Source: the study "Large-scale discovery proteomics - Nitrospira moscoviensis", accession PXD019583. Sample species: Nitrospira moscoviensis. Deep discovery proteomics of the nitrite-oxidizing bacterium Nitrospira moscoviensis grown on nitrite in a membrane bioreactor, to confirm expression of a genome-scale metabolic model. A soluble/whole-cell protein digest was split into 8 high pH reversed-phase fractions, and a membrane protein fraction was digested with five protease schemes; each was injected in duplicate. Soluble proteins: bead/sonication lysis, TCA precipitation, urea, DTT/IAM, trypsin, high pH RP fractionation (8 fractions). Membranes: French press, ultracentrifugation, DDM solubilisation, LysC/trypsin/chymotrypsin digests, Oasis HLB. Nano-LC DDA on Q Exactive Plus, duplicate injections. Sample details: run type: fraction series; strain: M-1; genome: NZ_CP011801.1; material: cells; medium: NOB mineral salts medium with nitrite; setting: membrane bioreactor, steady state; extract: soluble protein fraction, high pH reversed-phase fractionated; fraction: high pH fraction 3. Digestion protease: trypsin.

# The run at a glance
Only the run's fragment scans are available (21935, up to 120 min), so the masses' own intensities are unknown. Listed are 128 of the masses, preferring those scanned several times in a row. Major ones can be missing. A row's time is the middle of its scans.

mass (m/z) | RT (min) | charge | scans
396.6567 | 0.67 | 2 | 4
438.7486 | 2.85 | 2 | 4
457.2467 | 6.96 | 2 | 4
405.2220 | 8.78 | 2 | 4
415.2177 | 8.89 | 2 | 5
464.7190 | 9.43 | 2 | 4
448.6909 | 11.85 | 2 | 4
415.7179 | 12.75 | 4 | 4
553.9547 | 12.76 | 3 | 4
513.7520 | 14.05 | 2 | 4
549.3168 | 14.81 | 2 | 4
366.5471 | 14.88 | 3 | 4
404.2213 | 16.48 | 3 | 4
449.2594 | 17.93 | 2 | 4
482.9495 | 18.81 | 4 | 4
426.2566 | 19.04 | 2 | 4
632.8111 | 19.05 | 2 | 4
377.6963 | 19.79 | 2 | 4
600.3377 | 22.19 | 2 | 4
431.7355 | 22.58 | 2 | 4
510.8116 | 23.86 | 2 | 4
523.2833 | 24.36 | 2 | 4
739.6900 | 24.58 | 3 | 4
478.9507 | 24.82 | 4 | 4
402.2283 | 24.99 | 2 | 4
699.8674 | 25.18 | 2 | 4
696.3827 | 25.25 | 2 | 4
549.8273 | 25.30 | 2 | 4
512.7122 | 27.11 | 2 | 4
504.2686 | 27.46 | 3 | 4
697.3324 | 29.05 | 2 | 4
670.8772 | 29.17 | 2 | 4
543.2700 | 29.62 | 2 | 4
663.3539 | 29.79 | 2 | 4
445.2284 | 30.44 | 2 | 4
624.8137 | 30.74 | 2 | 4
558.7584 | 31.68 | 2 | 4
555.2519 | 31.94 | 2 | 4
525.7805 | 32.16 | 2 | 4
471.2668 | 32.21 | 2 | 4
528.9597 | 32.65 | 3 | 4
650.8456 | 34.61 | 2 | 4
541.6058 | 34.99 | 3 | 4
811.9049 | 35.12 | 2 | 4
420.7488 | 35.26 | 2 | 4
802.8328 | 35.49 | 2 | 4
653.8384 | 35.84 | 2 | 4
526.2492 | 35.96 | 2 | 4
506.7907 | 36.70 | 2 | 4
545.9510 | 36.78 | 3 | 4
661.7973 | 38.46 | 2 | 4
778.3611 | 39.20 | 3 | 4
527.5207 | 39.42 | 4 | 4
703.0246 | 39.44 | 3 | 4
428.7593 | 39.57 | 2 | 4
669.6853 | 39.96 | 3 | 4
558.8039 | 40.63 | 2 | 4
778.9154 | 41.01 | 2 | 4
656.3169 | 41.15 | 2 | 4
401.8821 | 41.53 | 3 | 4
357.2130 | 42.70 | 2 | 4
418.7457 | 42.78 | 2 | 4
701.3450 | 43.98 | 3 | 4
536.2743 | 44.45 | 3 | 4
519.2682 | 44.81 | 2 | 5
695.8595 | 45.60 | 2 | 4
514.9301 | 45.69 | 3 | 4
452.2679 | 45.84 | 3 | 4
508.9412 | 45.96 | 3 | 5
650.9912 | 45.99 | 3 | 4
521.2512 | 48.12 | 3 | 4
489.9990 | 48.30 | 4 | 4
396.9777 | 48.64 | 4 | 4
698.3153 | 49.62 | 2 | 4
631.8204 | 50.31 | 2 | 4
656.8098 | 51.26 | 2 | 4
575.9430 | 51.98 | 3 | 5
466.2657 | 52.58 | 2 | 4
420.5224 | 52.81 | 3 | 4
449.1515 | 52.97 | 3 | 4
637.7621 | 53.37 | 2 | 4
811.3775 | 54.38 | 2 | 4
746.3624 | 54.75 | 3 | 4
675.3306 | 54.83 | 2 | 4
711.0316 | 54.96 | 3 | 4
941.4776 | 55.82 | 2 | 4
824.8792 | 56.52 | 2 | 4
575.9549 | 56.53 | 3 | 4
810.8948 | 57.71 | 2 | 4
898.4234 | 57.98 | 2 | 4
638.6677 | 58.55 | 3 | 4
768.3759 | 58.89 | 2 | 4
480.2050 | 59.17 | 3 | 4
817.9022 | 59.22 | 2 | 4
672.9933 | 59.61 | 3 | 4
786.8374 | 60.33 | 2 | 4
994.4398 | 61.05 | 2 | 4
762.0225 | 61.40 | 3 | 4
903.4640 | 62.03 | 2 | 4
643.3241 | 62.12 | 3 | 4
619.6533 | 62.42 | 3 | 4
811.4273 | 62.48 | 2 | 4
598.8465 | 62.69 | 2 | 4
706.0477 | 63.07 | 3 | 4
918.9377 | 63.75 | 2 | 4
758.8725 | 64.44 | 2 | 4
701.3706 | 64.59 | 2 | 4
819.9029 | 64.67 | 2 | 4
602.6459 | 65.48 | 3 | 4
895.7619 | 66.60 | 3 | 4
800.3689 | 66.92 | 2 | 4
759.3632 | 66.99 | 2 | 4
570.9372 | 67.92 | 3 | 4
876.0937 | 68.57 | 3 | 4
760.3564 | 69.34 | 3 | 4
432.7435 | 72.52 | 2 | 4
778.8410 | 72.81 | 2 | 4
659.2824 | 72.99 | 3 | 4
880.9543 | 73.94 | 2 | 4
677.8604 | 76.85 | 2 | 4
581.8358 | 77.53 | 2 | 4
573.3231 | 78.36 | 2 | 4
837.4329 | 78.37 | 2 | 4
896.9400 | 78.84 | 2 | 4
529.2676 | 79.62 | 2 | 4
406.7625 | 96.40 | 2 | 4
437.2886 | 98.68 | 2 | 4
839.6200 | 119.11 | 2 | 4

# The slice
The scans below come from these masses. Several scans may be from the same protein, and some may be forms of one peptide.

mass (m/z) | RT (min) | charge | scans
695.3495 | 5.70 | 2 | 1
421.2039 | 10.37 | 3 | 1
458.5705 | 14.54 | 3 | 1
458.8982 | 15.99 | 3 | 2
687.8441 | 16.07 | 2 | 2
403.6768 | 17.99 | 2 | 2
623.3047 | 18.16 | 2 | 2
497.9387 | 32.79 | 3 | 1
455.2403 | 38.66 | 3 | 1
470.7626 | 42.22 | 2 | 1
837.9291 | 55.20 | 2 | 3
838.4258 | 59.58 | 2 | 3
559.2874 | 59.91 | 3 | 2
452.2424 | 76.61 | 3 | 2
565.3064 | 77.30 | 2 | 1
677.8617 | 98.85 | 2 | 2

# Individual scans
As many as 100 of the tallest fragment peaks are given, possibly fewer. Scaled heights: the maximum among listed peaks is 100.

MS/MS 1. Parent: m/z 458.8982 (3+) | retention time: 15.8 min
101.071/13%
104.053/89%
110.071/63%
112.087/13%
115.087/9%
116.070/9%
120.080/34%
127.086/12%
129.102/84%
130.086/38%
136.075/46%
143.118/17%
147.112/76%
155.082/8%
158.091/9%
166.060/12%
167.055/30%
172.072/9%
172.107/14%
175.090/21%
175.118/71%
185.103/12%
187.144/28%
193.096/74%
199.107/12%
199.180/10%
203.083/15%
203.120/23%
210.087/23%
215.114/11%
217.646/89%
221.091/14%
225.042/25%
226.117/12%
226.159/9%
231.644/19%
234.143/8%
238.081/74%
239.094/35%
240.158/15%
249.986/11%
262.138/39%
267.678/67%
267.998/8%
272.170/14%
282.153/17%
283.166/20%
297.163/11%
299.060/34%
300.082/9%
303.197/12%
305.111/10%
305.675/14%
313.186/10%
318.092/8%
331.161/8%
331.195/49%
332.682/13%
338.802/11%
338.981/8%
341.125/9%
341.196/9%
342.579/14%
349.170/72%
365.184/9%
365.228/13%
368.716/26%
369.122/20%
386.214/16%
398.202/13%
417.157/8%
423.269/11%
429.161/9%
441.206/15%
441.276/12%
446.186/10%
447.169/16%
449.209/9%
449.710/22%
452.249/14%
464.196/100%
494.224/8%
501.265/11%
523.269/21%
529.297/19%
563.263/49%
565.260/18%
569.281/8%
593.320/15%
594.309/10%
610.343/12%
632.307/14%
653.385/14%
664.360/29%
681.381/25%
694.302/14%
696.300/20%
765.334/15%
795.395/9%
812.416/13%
Peptide matches: {"KRPPMAMVN(+0.98)SDK": 0.99}
Protein: Isocitrate dehydrogenase [NADP] (idh, A0A0K2G8E9)
Matched peaks: 104.053 -> immonium M | 112.087 -> immonium R-NH3 | 129.102 -> y1-H2O | 130.086 -> y1-NH3 | 147.112 -> y1 | 175.090 -> y3(2+) | 231.644 -> b4-NH3(2+) | 240.158 -> b4(2+) | 262.138 -> y2 | 297.163 -> b5-NH3(2+) | 300.082 -> internal N(+0.98)SD-H2O | 305.675 -> b5(2+) | 318.092 -> internal N(+0.98)SD | 331.161 -> y3-H2O | 332.682 -> b6-NH3(2+) | 341.196 -> b6(2+) | 349.170 -> y3 | 365.228 -> b3-NH3 | 398.202 -> b7-NH3(2+) | 417.157 -> internal VN(+0.98)SD | 446.186 -> y4-H2O | 447.169 -> y4-NH3 | 464.196 -> y4 | 563.263 -> y5 | 593.320 -> b5-NH3 | 610.343 -> b5 | 653.385 -> a6 | 664.360 -> b6-NH3 | 681.381 -> b6 | 694.302 -> y6 | 765.334 -> y7 | 795.395 -> b7-NH3 | 812.416 -> b7

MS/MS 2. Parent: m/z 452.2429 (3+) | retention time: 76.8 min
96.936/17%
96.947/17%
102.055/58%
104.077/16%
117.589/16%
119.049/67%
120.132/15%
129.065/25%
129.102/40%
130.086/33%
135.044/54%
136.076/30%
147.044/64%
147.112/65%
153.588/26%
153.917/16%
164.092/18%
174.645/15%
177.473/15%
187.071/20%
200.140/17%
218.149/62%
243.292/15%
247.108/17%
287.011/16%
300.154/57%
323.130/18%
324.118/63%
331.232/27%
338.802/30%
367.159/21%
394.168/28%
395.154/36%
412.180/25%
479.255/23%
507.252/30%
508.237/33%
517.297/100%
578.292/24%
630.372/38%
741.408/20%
Peptide matches: {"QPDALAELGELAK": 0.99}
Protein: Isocitrate dehydrogenase [NADP] (idh, A0A0K2G8E9)
Matched peaks: 102.055 -> immonium E | 129.102 -> y1-H2O | 130.086 -> y1-NH3 | 147.112 -> y1 | 187.071 -> internal DA | 200.140 -> y2-H2O | 218.149 -> y2 | 300.154 -> internal DAL | 323.130 -> b3-H2O | 324.118 -> b3-NH3 | 331.232 -> y3 | 394.168 -> b4-H2O | 395.154 -> b4-NH3 | 412.180 -> b4 | 507.252 -> b5-H2O | 508.237 -> b5-NH3 | 517.297 -> y5 | 578.292 -> b6-H2O | 630.372 -> y6 | 741.408 -> y7-H2O

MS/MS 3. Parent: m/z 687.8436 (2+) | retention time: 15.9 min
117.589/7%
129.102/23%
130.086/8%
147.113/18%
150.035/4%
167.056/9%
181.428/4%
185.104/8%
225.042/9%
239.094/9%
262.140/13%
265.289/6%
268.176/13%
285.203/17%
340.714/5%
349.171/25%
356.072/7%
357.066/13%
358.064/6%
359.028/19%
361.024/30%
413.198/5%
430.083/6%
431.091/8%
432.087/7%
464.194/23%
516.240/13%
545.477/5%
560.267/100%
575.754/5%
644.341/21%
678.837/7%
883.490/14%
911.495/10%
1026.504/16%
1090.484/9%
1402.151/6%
Same neutral mass as scan 1, at another charge and at about the same time. The peaks in common include that scan's y1, y2, y3 and y4.
Peptide matches: {"KRPPMAMVN(+0.98)SDK": 0.90}
Protein: Isocitrate dehydrogenase [NADP] (idh, A0A0K2G8E9)
Matched peaks: 129.102 -> y1-H2O | 130.086 -> y1-NH3 | 147.113 -> y1 | 262.140 -> y2 | 268.176 -> b2-NH3 | 285.203 -> b2 | 349.171 -> y3 | 464.194 -> y4 | 678.837 -> p-H2O(2+) | 911.495 -> b8 | 1026.504 -> b9 | 1090.484 -> y10

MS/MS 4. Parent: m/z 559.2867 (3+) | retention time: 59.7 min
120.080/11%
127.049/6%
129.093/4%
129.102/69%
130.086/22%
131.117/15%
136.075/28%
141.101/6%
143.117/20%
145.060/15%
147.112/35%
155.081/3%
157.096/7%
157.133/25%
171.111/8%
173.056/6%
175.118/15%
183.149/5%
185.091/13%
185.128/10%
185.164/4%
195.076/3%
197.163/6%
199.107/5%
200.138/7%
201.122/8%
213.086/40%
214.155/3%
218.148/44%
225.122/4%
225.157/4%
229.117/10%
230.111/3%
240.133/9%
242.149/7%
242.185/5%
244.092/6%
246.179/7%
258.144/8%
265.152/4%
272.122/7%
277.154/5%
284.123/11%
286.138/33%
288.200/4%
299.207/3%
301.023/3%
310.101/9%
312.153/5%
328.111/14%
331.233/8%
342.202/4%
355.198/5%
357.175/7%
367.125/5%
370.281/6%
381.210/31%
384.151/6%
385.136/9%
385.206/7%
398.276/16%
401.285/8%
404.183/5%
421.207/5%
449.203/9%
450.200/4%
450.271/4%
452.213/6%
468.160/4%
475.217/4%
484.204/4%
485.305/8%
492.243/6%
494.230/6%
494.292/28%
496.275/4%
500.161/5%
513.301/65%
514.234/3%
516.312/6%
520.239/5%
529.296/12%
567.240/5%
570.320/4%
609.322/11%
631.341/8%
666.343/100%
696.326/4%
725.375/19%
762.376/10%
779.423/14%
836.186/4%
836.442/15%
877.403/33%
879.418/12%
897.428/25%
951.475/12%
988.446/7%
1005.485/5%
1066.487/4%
Peptide matches: {"KLGVDPDN(+0.98)GIGDLYAK": 0.99}
Protein: Isocitrate dehydrogenase [NADP] (idh, A0A0K2G8E9)
Matched peaks: 129.102 -> y1-H2O | 130.086 -> y1-NH3 | 136.075 -> immonium Y | 141.101 -> b3-H2O(2+) | 143.117 -> internal LG-CO | 145.060 -> internal N(+0.98)G-CO | 147.112 -> y1 | 157.096 -> internal GV | 171.111 -> internal LG | 173.056 -> internal N(+0.98)G | 185.091 -> internal DP-CO | 200.138 -> y2-H2O | 201.122 -> y2-NH3 | 213.086 -> internal DP | 218.148 -> y2 | 225.157 -> b2-NH3 | 229.117 -> internal DL | 242.185 -> b2 | 272.122 -> internal GVD | 277.154 -> internal LY | 286.138 -> internal N(+0.98)GI | 299.207 -> b3 | 312.153 -> internal VDP | 328.111 -> internal DPD | 370.281 -> a4 | 381.210 -> y3 | 385.136 -> internal PDN(+0.98)G | 385.206 -> internal LGVD | 398.276 -> b4 | 449.203 -> internal GDLY | 485.305 -> a5 | 494.292 -> y4 | 496.275 -> b5-NH3 | 513.301 -> b5 | 609.322 -> y5 | 666.343 -> y6 | 725.375 -> b7 | 779.423 -> y7 | 836.442 -> y8 | 879.418 -> b9-H2O | 897.428 -> b9 | 951.475 -> y9 | 1066.487 -> y10

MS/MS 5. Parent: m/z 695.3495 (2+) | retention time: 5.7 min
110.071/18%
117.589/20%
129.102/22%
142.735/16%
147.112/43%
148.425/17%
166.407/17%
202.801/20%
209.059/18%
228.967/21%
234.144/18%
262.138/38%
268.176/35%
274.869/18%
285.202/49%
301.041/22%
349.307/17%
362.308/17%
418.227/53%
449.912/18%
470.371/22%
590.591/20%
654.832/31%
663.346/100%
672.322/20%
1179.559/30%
Compared with scan 3, this peptide measures about 15.01 Da heavier. Shared peaks include that scan's b2, y1 and y2.
Peptide matches: {"KRPPMAM(+15.99)VNSDK": 0.55, "KRPPM(+15.99)AMVNSDK": 0.35}
Protein: Isocitrate dehydrogenase [NADP] (idh, A0A0K2G8E9)
Matched peaks, assuming the first: 129.102 -> y1-H2O | 147.112 -> y1 | 262.138 -> y2 | 268.176 -> b2-NH3 | 285.202 -> b2

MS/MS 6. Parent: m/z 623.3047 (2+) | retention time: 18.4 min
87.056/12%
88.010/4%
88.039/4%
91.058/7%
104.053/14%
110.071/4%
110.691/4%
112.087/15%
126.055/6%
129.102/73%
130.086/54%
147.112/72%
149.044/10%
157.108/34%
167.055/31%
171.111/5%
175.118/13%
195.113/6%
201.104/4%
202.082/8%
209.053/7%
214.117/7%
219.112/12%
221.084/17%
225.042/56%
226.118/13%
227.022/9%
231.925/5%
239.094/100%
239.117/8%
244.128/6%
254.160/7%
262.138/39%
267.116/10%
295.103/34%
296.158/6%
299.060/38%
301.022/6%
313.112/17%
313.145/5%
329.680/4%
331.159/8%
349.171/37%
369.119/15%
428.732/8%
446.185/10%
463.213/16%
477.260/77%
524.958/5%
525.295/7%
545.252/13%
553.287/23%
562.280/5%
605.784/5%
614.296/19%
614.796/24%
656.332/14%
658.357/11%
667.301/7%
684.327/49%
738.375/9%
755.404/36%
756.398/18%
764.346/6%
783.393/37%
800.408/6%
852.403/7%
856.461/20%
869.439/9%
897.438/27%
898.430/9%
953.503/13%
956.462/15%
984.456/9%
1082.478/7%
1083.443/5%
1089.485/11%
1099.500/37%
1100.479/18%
Relative to scan 3, this peptide measures about 129.08 Da lighter. The peaks in common include that scan's y1, y2 and y3. Moved by the same mass: that scan's b9 to 897.438 (b8 here).
Peptide matches: {"RPPMAMVNSDK": 0.99}
Protein: Isocitrate dehydrogenase [NADP] (idh, A0A0K2G8E9)
Matched peaks: 87.056 -> immonium N | 88.039 -> immonium D | 104.053 -> immonium M | 112.087 -> immonium R-NH3 | 129.102 -> y1-H2O | 130.086 -> y1-NH3 | 147.112 -> y1 | 244.128 -> y2-H2O | 254.160 -> b2 | 262.138 -> y2 | 331.159 -> y3-H2O | 349.171 -> y3 | 446.185 -> y4-NH3 | 463.213 -> y4 | 525.295 -> a5 | 545.252 -> y10(2+) | 553.287 -> b5 | 562.280 -> y5 | 614.296 -> p-H2O(2+) | 614.796 -> p-NH3(2+) | 656.332 -> a6 | 667.301 -> b6-NH3 | 684.327 -> b6 | 755.404 -> a7 | 764.346 -> y7 | 783.393 -> b7 | 869.439 -> a8 | 897.438 -> b8 | 984.456 -> b9 | 1082.478 -> b10-NH3 | 1089.485 -> y10 | 1099.500 -> b10

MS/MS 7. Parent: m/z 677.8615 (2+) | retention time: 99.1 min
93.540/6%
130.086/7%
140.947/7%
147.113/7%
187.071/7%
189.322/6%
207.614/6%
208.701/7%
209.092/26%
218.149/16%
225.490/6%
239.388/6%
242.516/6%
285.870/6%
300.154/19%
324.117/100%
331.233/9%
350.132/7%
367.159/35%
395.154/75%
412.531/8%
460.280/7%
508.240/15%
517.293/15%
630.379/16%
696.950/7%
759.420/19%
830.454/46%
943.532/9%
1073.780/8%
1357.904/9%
The same neutral mass as scan 2, in a different charge state, but 22 min later. Shared peaks include that scan's y1, y2, y3, y5 and y6.
Peptide matches: {"QPDALAELGELAK": 0.99}
Protein: Isocitrate dehydrogenase [NADP] (idh, A0A0K2G8E9)
Matched peaks: 130.086 -> y1-NH3 | 147.113 -> y1 | 187.071 -> internal DA | 209.092 -> b2-NH3 | 218.149 -> y2 | 300.154 -> internal DAL | 324.117 -> b3-NH3 | 331.233 -> y3 | 395.154 -> b4-NH3 | 460.280 -> y4 | 508.240 -> b5-NH3 | 517.293 -> y5 | 630.379 -> y6 | 759.420 -> y7 | 830.454 -> y8 | 943.532 -> y9

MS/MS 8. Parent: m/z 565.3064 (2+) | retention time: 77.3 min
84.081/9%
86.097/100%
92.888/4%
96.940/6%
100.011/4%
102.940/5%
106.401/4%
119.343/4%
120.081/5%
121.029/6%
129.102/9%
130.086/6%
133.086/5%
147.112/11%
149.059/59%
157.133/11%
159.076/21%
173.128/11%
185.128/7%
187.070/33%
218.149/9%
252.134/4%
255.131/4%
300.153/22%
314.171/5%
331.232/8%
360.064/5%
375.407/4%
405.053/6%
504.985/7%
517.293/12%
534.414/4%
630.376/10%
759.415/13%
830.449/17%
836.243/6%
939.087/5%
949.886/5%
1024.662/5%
Relative to scan 2, this peptide measures about 225.11 Da lighter. Recurring here: that scan's y1, y2, y3, y5 and y6. Shifted by that mass: that scan's b4 to 187.070 (b2 here).
Peptide matches: {"DALAELGELAK": 0.99}
Protein: Isocitrate dehydrogenase [NADP] (idh, A0A0K2G8E9)
Matched peaks: 84.081 -> immonium K-NH3 | 86.097 -> immonium L/I | 129.102 -> y1-H2O | 130.086 -> y1-NH3 | 147.112 -> y1 | 157.133 -> internal AL-CO | 159.076 -> a2 | 185.128 -> internal AL | 187.070 -> b2 | 218.149 -> y2 | 300.153 -> b3 | 314.171 -> internal LAE | 331.232 -> y3 | 517.293 -> y5 | 630.376 -> y6 | 759.415 -> y7 | 830.449 -> y8

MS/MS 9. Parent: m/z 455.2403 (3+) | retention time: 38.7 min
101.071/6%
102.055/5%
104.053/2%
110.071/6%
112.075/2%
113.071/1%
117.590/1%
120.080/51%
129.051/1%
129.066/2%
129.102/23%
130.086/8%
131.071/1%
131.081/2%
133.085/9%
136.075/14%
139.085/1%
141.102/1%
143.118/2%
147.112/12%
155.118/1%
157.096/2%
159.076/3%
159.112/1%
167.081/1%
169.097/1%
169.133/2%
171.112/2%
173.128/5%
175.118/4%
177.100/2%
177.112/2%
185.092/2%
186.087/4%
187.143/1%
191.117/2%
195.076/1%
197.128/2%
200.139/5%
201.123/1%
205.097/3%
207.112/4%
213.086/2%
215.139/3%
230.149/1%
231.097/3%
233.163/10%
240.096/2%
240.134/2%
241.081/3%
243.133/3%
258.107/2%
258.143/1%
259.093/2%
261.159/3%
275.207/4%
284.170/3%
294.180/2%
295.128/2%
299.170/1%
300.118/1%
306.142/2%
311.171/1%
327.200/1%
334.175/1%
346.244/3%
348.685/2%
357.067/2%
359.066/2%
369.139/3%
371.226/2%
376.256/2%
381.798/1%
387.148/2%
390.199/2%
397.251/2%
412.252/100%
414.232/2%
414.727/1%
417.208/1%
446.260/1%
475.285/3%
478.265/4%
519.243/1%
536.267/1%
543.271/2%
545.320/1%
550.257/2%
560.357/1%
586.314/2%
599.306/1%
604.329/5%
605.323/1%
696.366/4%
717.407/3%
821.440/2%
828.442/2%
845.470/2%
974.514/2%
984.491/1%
Peptide matches: {"FLEEQIEEAKK": 0.99}
Protein: Isocitrate dehydrogenase [NADP] (idh, A0A0K2G8E9)
Matched peaks: 101.071 -> immonium Q | 102.055 -> immonium E | 120.080 -> immonium F | 129.102 -> y1-H2O | 130.086 -> y1-NH3 | 147.112 -> y1 | 233.163 -> a2 | 261.159 -> b2 | 275.207 -> y2 | 346.244 -> y3 | 369.139 -> internal EEQ-H2O | 387.148 -> internal EEQ | 390.199 -> b3 | 414.232 -> y7-H2O(2+) | 414.727 -> y7-NH3(2+) | 475.285 -> y4 | 519.243 -> b4 | 543.271 -> y9-H2O(2+) | 586.314 -> y5-H2O | 604.329 -> y5 | 717.407 -> y6 | 828.442 -> y7-NH3 | 845.470 -> y7 | 974.514 -> y8

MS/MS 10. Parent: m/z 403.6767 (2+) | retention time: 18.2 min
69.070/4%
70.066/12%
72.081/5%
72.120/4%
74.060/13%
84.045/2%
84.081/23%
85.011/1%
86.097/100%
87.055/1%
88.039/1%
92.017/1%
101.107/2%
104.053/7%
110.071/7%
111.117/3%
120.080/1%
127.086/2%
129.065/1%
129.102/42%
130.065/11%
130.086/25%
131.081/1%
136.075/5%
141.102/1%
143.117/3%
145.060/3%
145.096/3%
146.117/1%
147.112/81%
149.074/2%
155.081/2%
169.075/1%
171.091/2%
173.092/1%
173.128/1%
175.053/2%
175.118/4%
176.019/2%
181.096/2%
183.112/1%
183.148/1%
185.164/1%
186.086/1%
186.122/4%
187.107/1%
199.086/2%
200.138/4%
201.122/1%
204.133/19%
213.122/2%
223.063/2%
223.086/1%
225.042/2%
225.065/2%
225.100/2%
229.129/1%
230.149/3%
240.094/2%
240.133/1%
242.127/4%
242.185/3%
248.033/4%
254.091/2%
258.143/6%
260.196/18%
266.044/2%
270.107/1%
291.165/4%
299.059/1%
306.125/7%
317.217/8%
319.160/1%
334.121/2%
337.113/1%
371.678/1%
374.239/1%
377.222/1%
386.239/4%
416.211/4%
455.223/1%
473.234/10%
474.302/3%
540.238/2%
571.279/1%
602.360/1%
Peptide matches: {"M(+15.99)WGPDGK": 0.99}
Protein: Isocitrate dehydrogenase [NADP] (idh, A0A0K2G8E9)
Matched peaks: 70.066 -> immonium P | 84.081 -> immonium K-NH3 | 88.039 -> immonium D | 101.107 -> immonium K | 104.053 -> immonium M | 129.102 -> y1-H2O | 130.086 -> y1-NH3 | 147.112 -> y1 | 186.122 -> y2-H2O | 187.107 -> y2-NH3 | 204.133 -> y2 | 270.107 -> internal GPD | 306.125 -> a2 | 319.160 -> y3 | 334.121 -> b2 | 371.678 -> p-CH4SO(2+) | 416.211 -> y4 | 455.223 -> y5-H2O | 473.234 -> y5

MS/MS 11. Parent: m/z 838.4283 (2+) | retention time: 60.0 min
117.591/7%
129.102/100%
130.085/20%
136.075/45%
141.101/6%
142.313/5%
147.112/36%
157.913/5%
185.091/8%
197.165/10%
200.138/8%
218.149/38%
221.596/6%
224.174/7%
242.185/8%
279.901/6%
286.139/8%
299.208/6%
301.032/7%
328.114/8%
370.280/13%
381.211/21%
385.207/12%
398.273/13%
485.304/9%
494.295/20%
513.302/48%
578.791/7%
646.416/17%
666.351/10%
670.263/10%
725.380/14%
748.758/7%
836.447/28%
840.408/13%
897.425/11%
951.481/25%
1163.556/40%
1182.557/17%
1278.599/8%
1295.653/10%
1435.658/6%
Same neutral mass as scan 4, in a different charge state and at about the same time. Shared peaks include scan 4's b9, y1, y2, y3, y4, y6, y8 and y9.
Peptide matches: {"KLGVDPDN(+0.98)GIGDLYAK": 0.99}
Protein: Isocitrate dehydrogenase [NADP] (idh, A0A0K2G8E9)
Matched peaks: 129.102 -> y1-H2O | 130.085 -> y1-NH3 | 136.075 -> immonium Y | 147.112 -> y1 | 200.138 -> y2-H2O | 218.149 -> y2 | 224.174 -> b2-H2O | 242.185 -> b2 | 286.139 -> internal N(+0.98)GI | 299.208 -> b3 | 328.114 -> internal DPD | 370.280 -> a4 | 381.211 -> y3 | 385.207 -> internal LGVD | 398.273 -> b4 | 485.304 -> a5 | 494.295 -> y4 | 513.302 -> b5 | 666.351 -> y6 | 725.380 -> b7 | 836.447 -> y8 | 840.408 -> b8 | 897.425 -> b9 | 951.481 -> y9 | 1163.556 -> y11 | 1182.557 -> b12 | 1295.653 -> b13

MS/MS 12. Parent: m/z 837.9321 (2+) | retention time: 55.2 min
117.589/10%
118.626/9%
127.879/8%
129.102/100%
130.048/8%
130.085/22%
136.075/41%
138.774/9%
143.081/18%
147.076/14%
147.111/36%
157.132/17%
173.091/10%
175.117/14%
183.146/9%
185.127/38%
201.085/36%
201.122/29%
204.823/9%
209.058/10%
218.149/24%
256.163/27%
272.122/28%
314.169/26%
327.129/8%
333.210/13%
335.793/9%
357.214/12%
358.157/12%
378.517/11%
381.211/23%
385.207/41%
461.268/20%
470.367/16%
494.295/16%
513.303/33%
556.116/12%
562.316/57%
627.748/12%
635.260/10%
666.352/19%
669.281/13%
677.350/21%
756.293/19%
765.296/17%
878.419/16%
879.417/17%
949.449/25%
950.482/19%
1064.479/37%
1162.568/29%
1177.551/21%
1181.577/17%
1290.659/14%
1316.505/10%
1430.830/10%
Compared with scan 4, this peptide measures about 0.99 Da lighter. The peaks in common include that scan's b5, y1, y2, y3, y4 and y6. Moved by the same mass: that scan's y9 to 950.482.
Peptide matches: {"KLGVDPDNGIGDLYAK": 0.90}
Protein: Isocitrate dehydrogenase [NADP] (idh, A0A0K2G8E9)
Matched peaks: 129.102 -> y1-H2O | 130.085 -> y1-NH3 | 136.075 -> immonium Y | 147.111 -> y1 | 201.122 -> y2-NH3 | 218.149 -> y2 | 272.122 -> internal GVD | 327.129 -> internal PDN | 381.211 -> y3 | 385.207 -> internal LGVD | 494.295 -> y4 | 513.303 -> b5 | 666.352 -> y6 | 879.417 -> b9-NH3 | 950.482 -> y9 | 1162.568 -> y11 | 1181.577 -> b12

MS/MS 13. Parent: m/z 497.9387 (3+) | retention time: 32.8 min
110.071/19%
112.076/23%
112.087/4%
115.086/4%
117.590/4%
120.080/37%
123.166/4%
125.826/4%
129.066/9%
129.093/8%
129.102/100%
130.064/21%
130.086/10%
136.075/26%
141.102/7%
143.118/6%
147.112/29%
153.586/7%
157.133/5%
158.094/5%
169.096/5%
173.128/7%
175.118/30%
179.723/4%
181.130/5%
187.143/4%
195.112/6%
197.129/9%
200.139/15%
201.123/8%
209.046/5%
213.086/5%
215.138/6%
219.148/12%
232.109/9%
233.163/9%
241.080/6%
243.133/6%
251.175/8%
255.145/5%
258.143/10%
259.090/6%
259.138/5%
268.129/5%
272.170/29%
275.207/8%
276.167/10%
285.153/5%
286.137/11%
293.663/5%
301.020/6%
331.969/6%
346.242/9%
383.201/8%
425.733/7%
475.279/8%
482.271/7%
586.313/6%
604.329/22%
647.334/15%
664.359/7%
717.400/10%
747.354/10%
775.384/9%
Against scan 9, this peptide measures about 128.10 Da heavier. Shared peaks include scan 9's y1, y2, y3, y4, y5 and y6. Shifted by that mass: that scan's b4 to 647.334 (b5 here).
Peptide matches: {"KFLEEQIEEAKK": 0.99}
Protein: Isocitrate dehydrogenase [NADP] (idh, A0A0K2G8E9)
Matched peaks: 120.080 -> immonium F | 129.102 -> y1-H2O | 130.086 -> y1-NH3 | 147.112 -> y1 | 259.138 -> b2-NH3 | 275.207 -> y2 | 276.167 -> b2 | 293.663 -> y5-H2O(2+) | 346.242 -> y3 | 475.279 -> y4 | 586.313 -> y5-H2O | 604.329 -> y5 | 647.334 -> b5 | 664.359 -> b11-H2O(2+) | 717.400 -> y6 | 775.384 -> b6

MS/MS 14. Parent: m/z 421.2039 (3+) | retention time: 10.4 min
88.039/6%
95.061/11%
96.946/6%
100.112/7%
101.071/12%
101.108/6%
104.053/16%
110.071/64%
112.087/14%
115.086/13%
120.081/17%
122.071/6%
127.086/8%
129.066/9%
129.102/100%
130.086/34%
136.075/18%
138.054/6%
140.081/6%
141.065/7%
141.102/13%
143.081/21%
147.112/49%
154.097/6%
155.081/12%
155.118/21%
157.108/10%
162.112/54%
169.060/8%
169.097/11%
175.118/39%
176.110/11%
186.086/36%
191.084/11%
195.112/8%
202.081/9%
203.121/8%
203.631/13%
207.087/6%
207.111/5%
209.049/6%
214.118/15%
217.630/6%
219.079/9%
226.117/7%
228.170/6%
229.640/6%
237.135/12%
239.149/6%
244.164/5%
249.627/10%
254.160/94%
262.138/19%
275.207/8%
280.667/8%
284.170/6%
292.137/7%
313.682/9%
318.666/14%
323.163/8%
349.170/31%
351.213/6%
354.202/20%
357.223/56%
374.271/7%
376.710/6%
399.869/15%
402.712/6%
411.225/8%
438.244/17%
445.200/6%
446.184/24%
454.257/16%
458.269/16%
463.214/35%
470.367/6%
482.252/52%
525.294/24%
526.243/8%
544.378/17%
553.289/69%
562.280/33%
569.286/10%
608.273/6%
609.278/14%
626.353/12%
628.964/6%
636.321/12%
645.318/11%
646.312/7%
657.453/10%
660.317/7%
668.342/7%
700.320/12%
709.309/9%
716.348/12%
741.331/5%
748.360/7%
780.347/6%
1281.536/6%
Relative to scan 6, the neutral mass is about 16.00 Da heavier. Shared peaks include that scan's b2, b5, y1, y2, y3, y4 and y5. Shifted by that mass: scan 6's b6 to 700.320, y7 to 780.347.
Peptide matches: {"RPPMAM(+15.99)VNSDK": 0.99}
Protein: Isocitrate dehydrogenase [NADP] (idh, A0A0K2G8E9)
Matched peaks: 88.039 -> immonium D | 101.108 -> immonium K | 104.053 -> immonium M | 112.087 -> immonium R-NH3 | 129.102 -> y1-H2O | 130.086 -> y1-NH3 | 147.112 -> y1 | 176.110 -> b3(2+) | 237.135 -> b2-NH3 | 254.160 -> b2 | 262.138 -> y2 | 349.170 -> y3 | 351.213 -> b3 | 399.869 -> p-CH4SO(3+) | 445.200 -> y4-H2O | 446.184 -> y4-NH3 | 454.257 -> a4 | 463.214 -> y4 | 482.252 -> b4 | 525.294 -> a5 | 553.289 -> b5 | 562.280 -> y5 | 636.321 -> b6-CH4SO | 645.318 -> y6-CH4SO | 700.320 -> b6 | 709.309 -> y6 | 716.348 -> y7-CH4SO | 780.347 -> y7

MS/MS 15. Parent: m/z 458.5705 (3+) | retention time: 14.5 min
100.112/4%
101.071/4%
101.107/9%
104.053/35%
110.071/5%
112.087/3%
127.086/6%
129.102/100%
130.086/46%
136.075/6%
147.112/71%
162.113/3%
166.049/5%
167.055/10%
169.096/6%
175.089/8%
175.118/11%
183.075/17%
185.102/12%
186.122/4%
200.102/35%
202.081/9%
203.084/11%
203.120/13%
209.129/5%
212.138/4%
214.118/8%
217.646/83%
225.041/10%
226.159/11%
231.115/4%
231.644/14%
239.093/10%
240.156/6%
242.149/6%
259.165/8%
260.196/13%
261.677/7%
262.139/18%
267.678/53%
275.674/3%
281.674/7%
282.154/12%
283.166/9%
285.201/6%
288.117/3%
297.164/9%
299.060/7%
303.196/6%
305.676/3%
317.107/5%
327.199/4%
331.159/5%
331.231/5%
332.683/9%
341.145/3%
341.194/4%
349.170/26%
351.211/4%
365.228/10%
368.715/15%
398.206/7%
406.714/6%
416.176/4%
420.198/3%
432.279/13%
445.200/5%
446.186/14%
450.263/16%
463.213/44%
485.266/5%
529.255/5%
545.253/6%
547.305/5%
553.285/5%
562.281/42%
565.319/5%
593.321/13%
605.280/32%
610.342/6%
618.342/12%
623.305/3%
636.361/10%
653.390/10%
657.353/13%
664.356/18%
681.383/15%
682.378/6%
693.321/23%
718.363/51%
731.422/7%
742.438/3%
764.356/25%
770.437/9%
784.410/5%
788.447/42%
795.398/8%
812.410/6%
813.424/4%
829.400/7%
Against scan 3, the neutral mass is about 0.98 Da lighter. Recurring here: that scan's b2, y1, y2 and y3. Moved by the same mass: scan 3's y4 to 463.213.
Peptide matches: {"KRPPMAMVNSDK": 0.99}
Protein: Isocitrate dehydrogenase [NADP] (idh, A0A0K2G8E9)
Matched peaks: 101.107 -> a1 | 104.053 -> immonium M | 112.087 -> immonium R-NH3 | 129.102 -> y1-H2O | 130.086 -> y1-NH3 | 147.112 -> y1 | 175.089 -> y3(2+) | 231.644 -> b4-NH3(2+) | 240.156 -> b4(2+) | 262.139 -> y2 | 285.201 -> b2 | 297.164 -> b5-NH3(2+) | 305.676 -> b5(2+) | 317.107 -> internal NSD | 331.159 -> y3-H2O | 332.683 -> b6-NH3(2+) | 341.194 -> b6(2+) | 349.170 -> y3 | 351.211 -> internal RPP | 365.228 -> b3-NH3 | 398.206 -> b7-NH3(2+) | 406.714 -> b7(2+) | 416.176 -> internal VNSD | 445.200 -> y4-H2O | 446.186 -> y4-NH3 | 463.213 -> y4 | 545.253 -> y10(2+) | 562.281 -> y5 | 593.321 -> b5-NH3 | 610.342 -> b5 | 623.305 -> y11(2+) | 653.390 -> a6 | 664.356 -> b6-NH3 | 681.383 -> b6 | 693.321 -> y6 | 764.356 -> y7 | 795.398 -> b7-NH3
Probable co-eluting peptide: KGLADTALK [z=2] - 186.122 -> b2 | 260.196 -> y2 | 331.231 -> y3 | 432.279 -> y4 | 485.266 -> b5 | 547.305 -> y5 | 618.342 -> y6 | 657.353 -> b7 | 731.422 -> y7 | 770.437 -> b8 | 788.447 -> y8

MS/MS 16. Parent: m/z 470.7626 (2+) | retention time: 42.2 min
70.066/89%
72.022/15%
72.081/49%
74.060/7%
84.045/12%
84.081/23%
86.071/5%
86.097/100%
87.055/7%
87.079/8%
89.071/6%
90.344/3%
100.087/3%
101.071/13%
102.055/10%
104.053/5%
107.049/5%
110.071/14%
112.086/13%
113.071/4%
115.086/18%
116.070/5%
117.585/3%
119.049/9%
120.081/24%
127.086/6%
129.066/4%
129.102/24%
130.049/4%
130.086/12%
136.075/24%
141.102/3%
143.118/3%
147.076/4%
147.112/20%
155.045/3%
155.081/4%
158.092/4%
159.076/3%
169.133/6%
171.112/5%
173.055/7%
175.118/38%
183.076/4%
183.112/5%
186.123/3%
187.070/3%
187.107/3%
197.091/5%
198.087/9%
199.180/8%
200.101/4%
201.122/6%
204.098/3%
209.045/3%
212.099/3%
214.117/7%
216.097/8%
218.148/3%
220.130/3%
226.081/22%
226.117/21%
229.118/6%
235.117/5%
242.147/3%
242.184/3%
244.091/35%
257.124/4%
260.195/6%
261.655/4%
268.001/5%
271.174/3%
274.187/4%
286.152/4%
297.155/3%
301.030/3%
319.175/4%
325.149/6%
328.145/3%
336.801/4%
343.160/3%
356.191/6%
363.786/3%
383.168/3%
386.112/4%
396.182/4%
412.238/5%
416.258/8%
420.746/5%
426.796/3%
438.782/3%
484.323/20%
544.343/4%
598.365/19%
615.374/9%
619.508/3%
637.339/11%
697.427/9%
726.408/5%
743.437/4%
Peptide matches: {"(+27.99)-GSAVNPVLR": 0.60, "GS(+27.99)AVNPVLR": 0.20}
Protein: Isocitrate dehydrogenase [NADP] (idh, A0A0K2G8E9), if the peptide is right
Matched peaks, assuming the first: 70.066 -> immonium P | 72.081 -> immonium V | 86.097 -> immonium L/I | 87.055 -> immonium N | 112.086 -> immonium R-NH3 | 143.118 -> internal AV-CO | 155.045 -> b2-H2O | 158.092 -> y1-NH3 | 159.076 -> internal SA | 171.112 -> internal AV | 173.055 -> b2 | 175.118 -> y1 | 186.123 -> internal VN-CO | 214.117 -> internal VN | 216.097 -> a3 | 226.081 -> b3-H2O | 244.091 -> b3 | 271.174 -> y2-NH3 | 325.149 -> b4-H2O | 343.160 -> b4 | 484.323 -> y4 | 598.365 -> y5 | 697.427 -> y6

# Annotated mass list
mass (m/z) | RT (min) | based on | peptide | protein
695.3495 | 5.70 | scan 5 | KRPPMAM(+15.99)VNSDK (site uncertain) | idh
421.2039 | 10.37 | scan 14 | RPPMAM(+15.99)VNSDK | idh
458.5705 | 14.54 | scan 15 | KRPPMAMVNSDK | idh
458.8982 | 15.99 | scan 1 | KRPPMAMVN(+0.98)SDK | idh
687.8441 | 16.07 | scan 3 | KRPPMAMVN(+0.98)SDK | idh
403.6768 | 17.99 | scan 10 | M(+15.99)WGPDGK | idh
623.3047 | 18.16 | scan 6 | RPPMAMVNSDK | idh
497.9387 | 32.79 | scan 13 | KFLEEQIEEAKK | idh
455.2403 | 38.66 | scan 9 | FLEEQIEEAKK | idh
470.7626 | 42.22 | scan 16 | (+27.99)-GSAVNPVLR (uncertain) | idh, if the peptide is right
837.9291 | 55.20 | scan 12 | KLGVDPDNGIGDLYAK | idh
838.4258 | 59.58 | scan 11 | KLGVDPDN(+0.98)GIGDLYAK | idh
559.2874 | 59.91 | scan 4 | KLGVDPDN(+0.98)GIGDLYAK | idh
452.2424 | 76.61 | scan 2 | QPDALAELGELAK | idh
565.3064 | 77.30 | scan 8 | DALAELGELAK | idh
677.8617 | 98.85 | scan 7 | QPDALAELGELAK | idh

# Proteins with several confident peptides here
- Scans 1, 2, 3, 4, 5, 6, 7, 8, 9, 10, 11, 12, 13, 14 and 15: 8 peptides of Isocitrate dehydrogenase [NADP] (idh, A0A0K2G8E9). These scans cover residues 63-75, 235-246, 289-304, 326-337 and 364-370 of its 743 residues. Scan 16 may belong here too.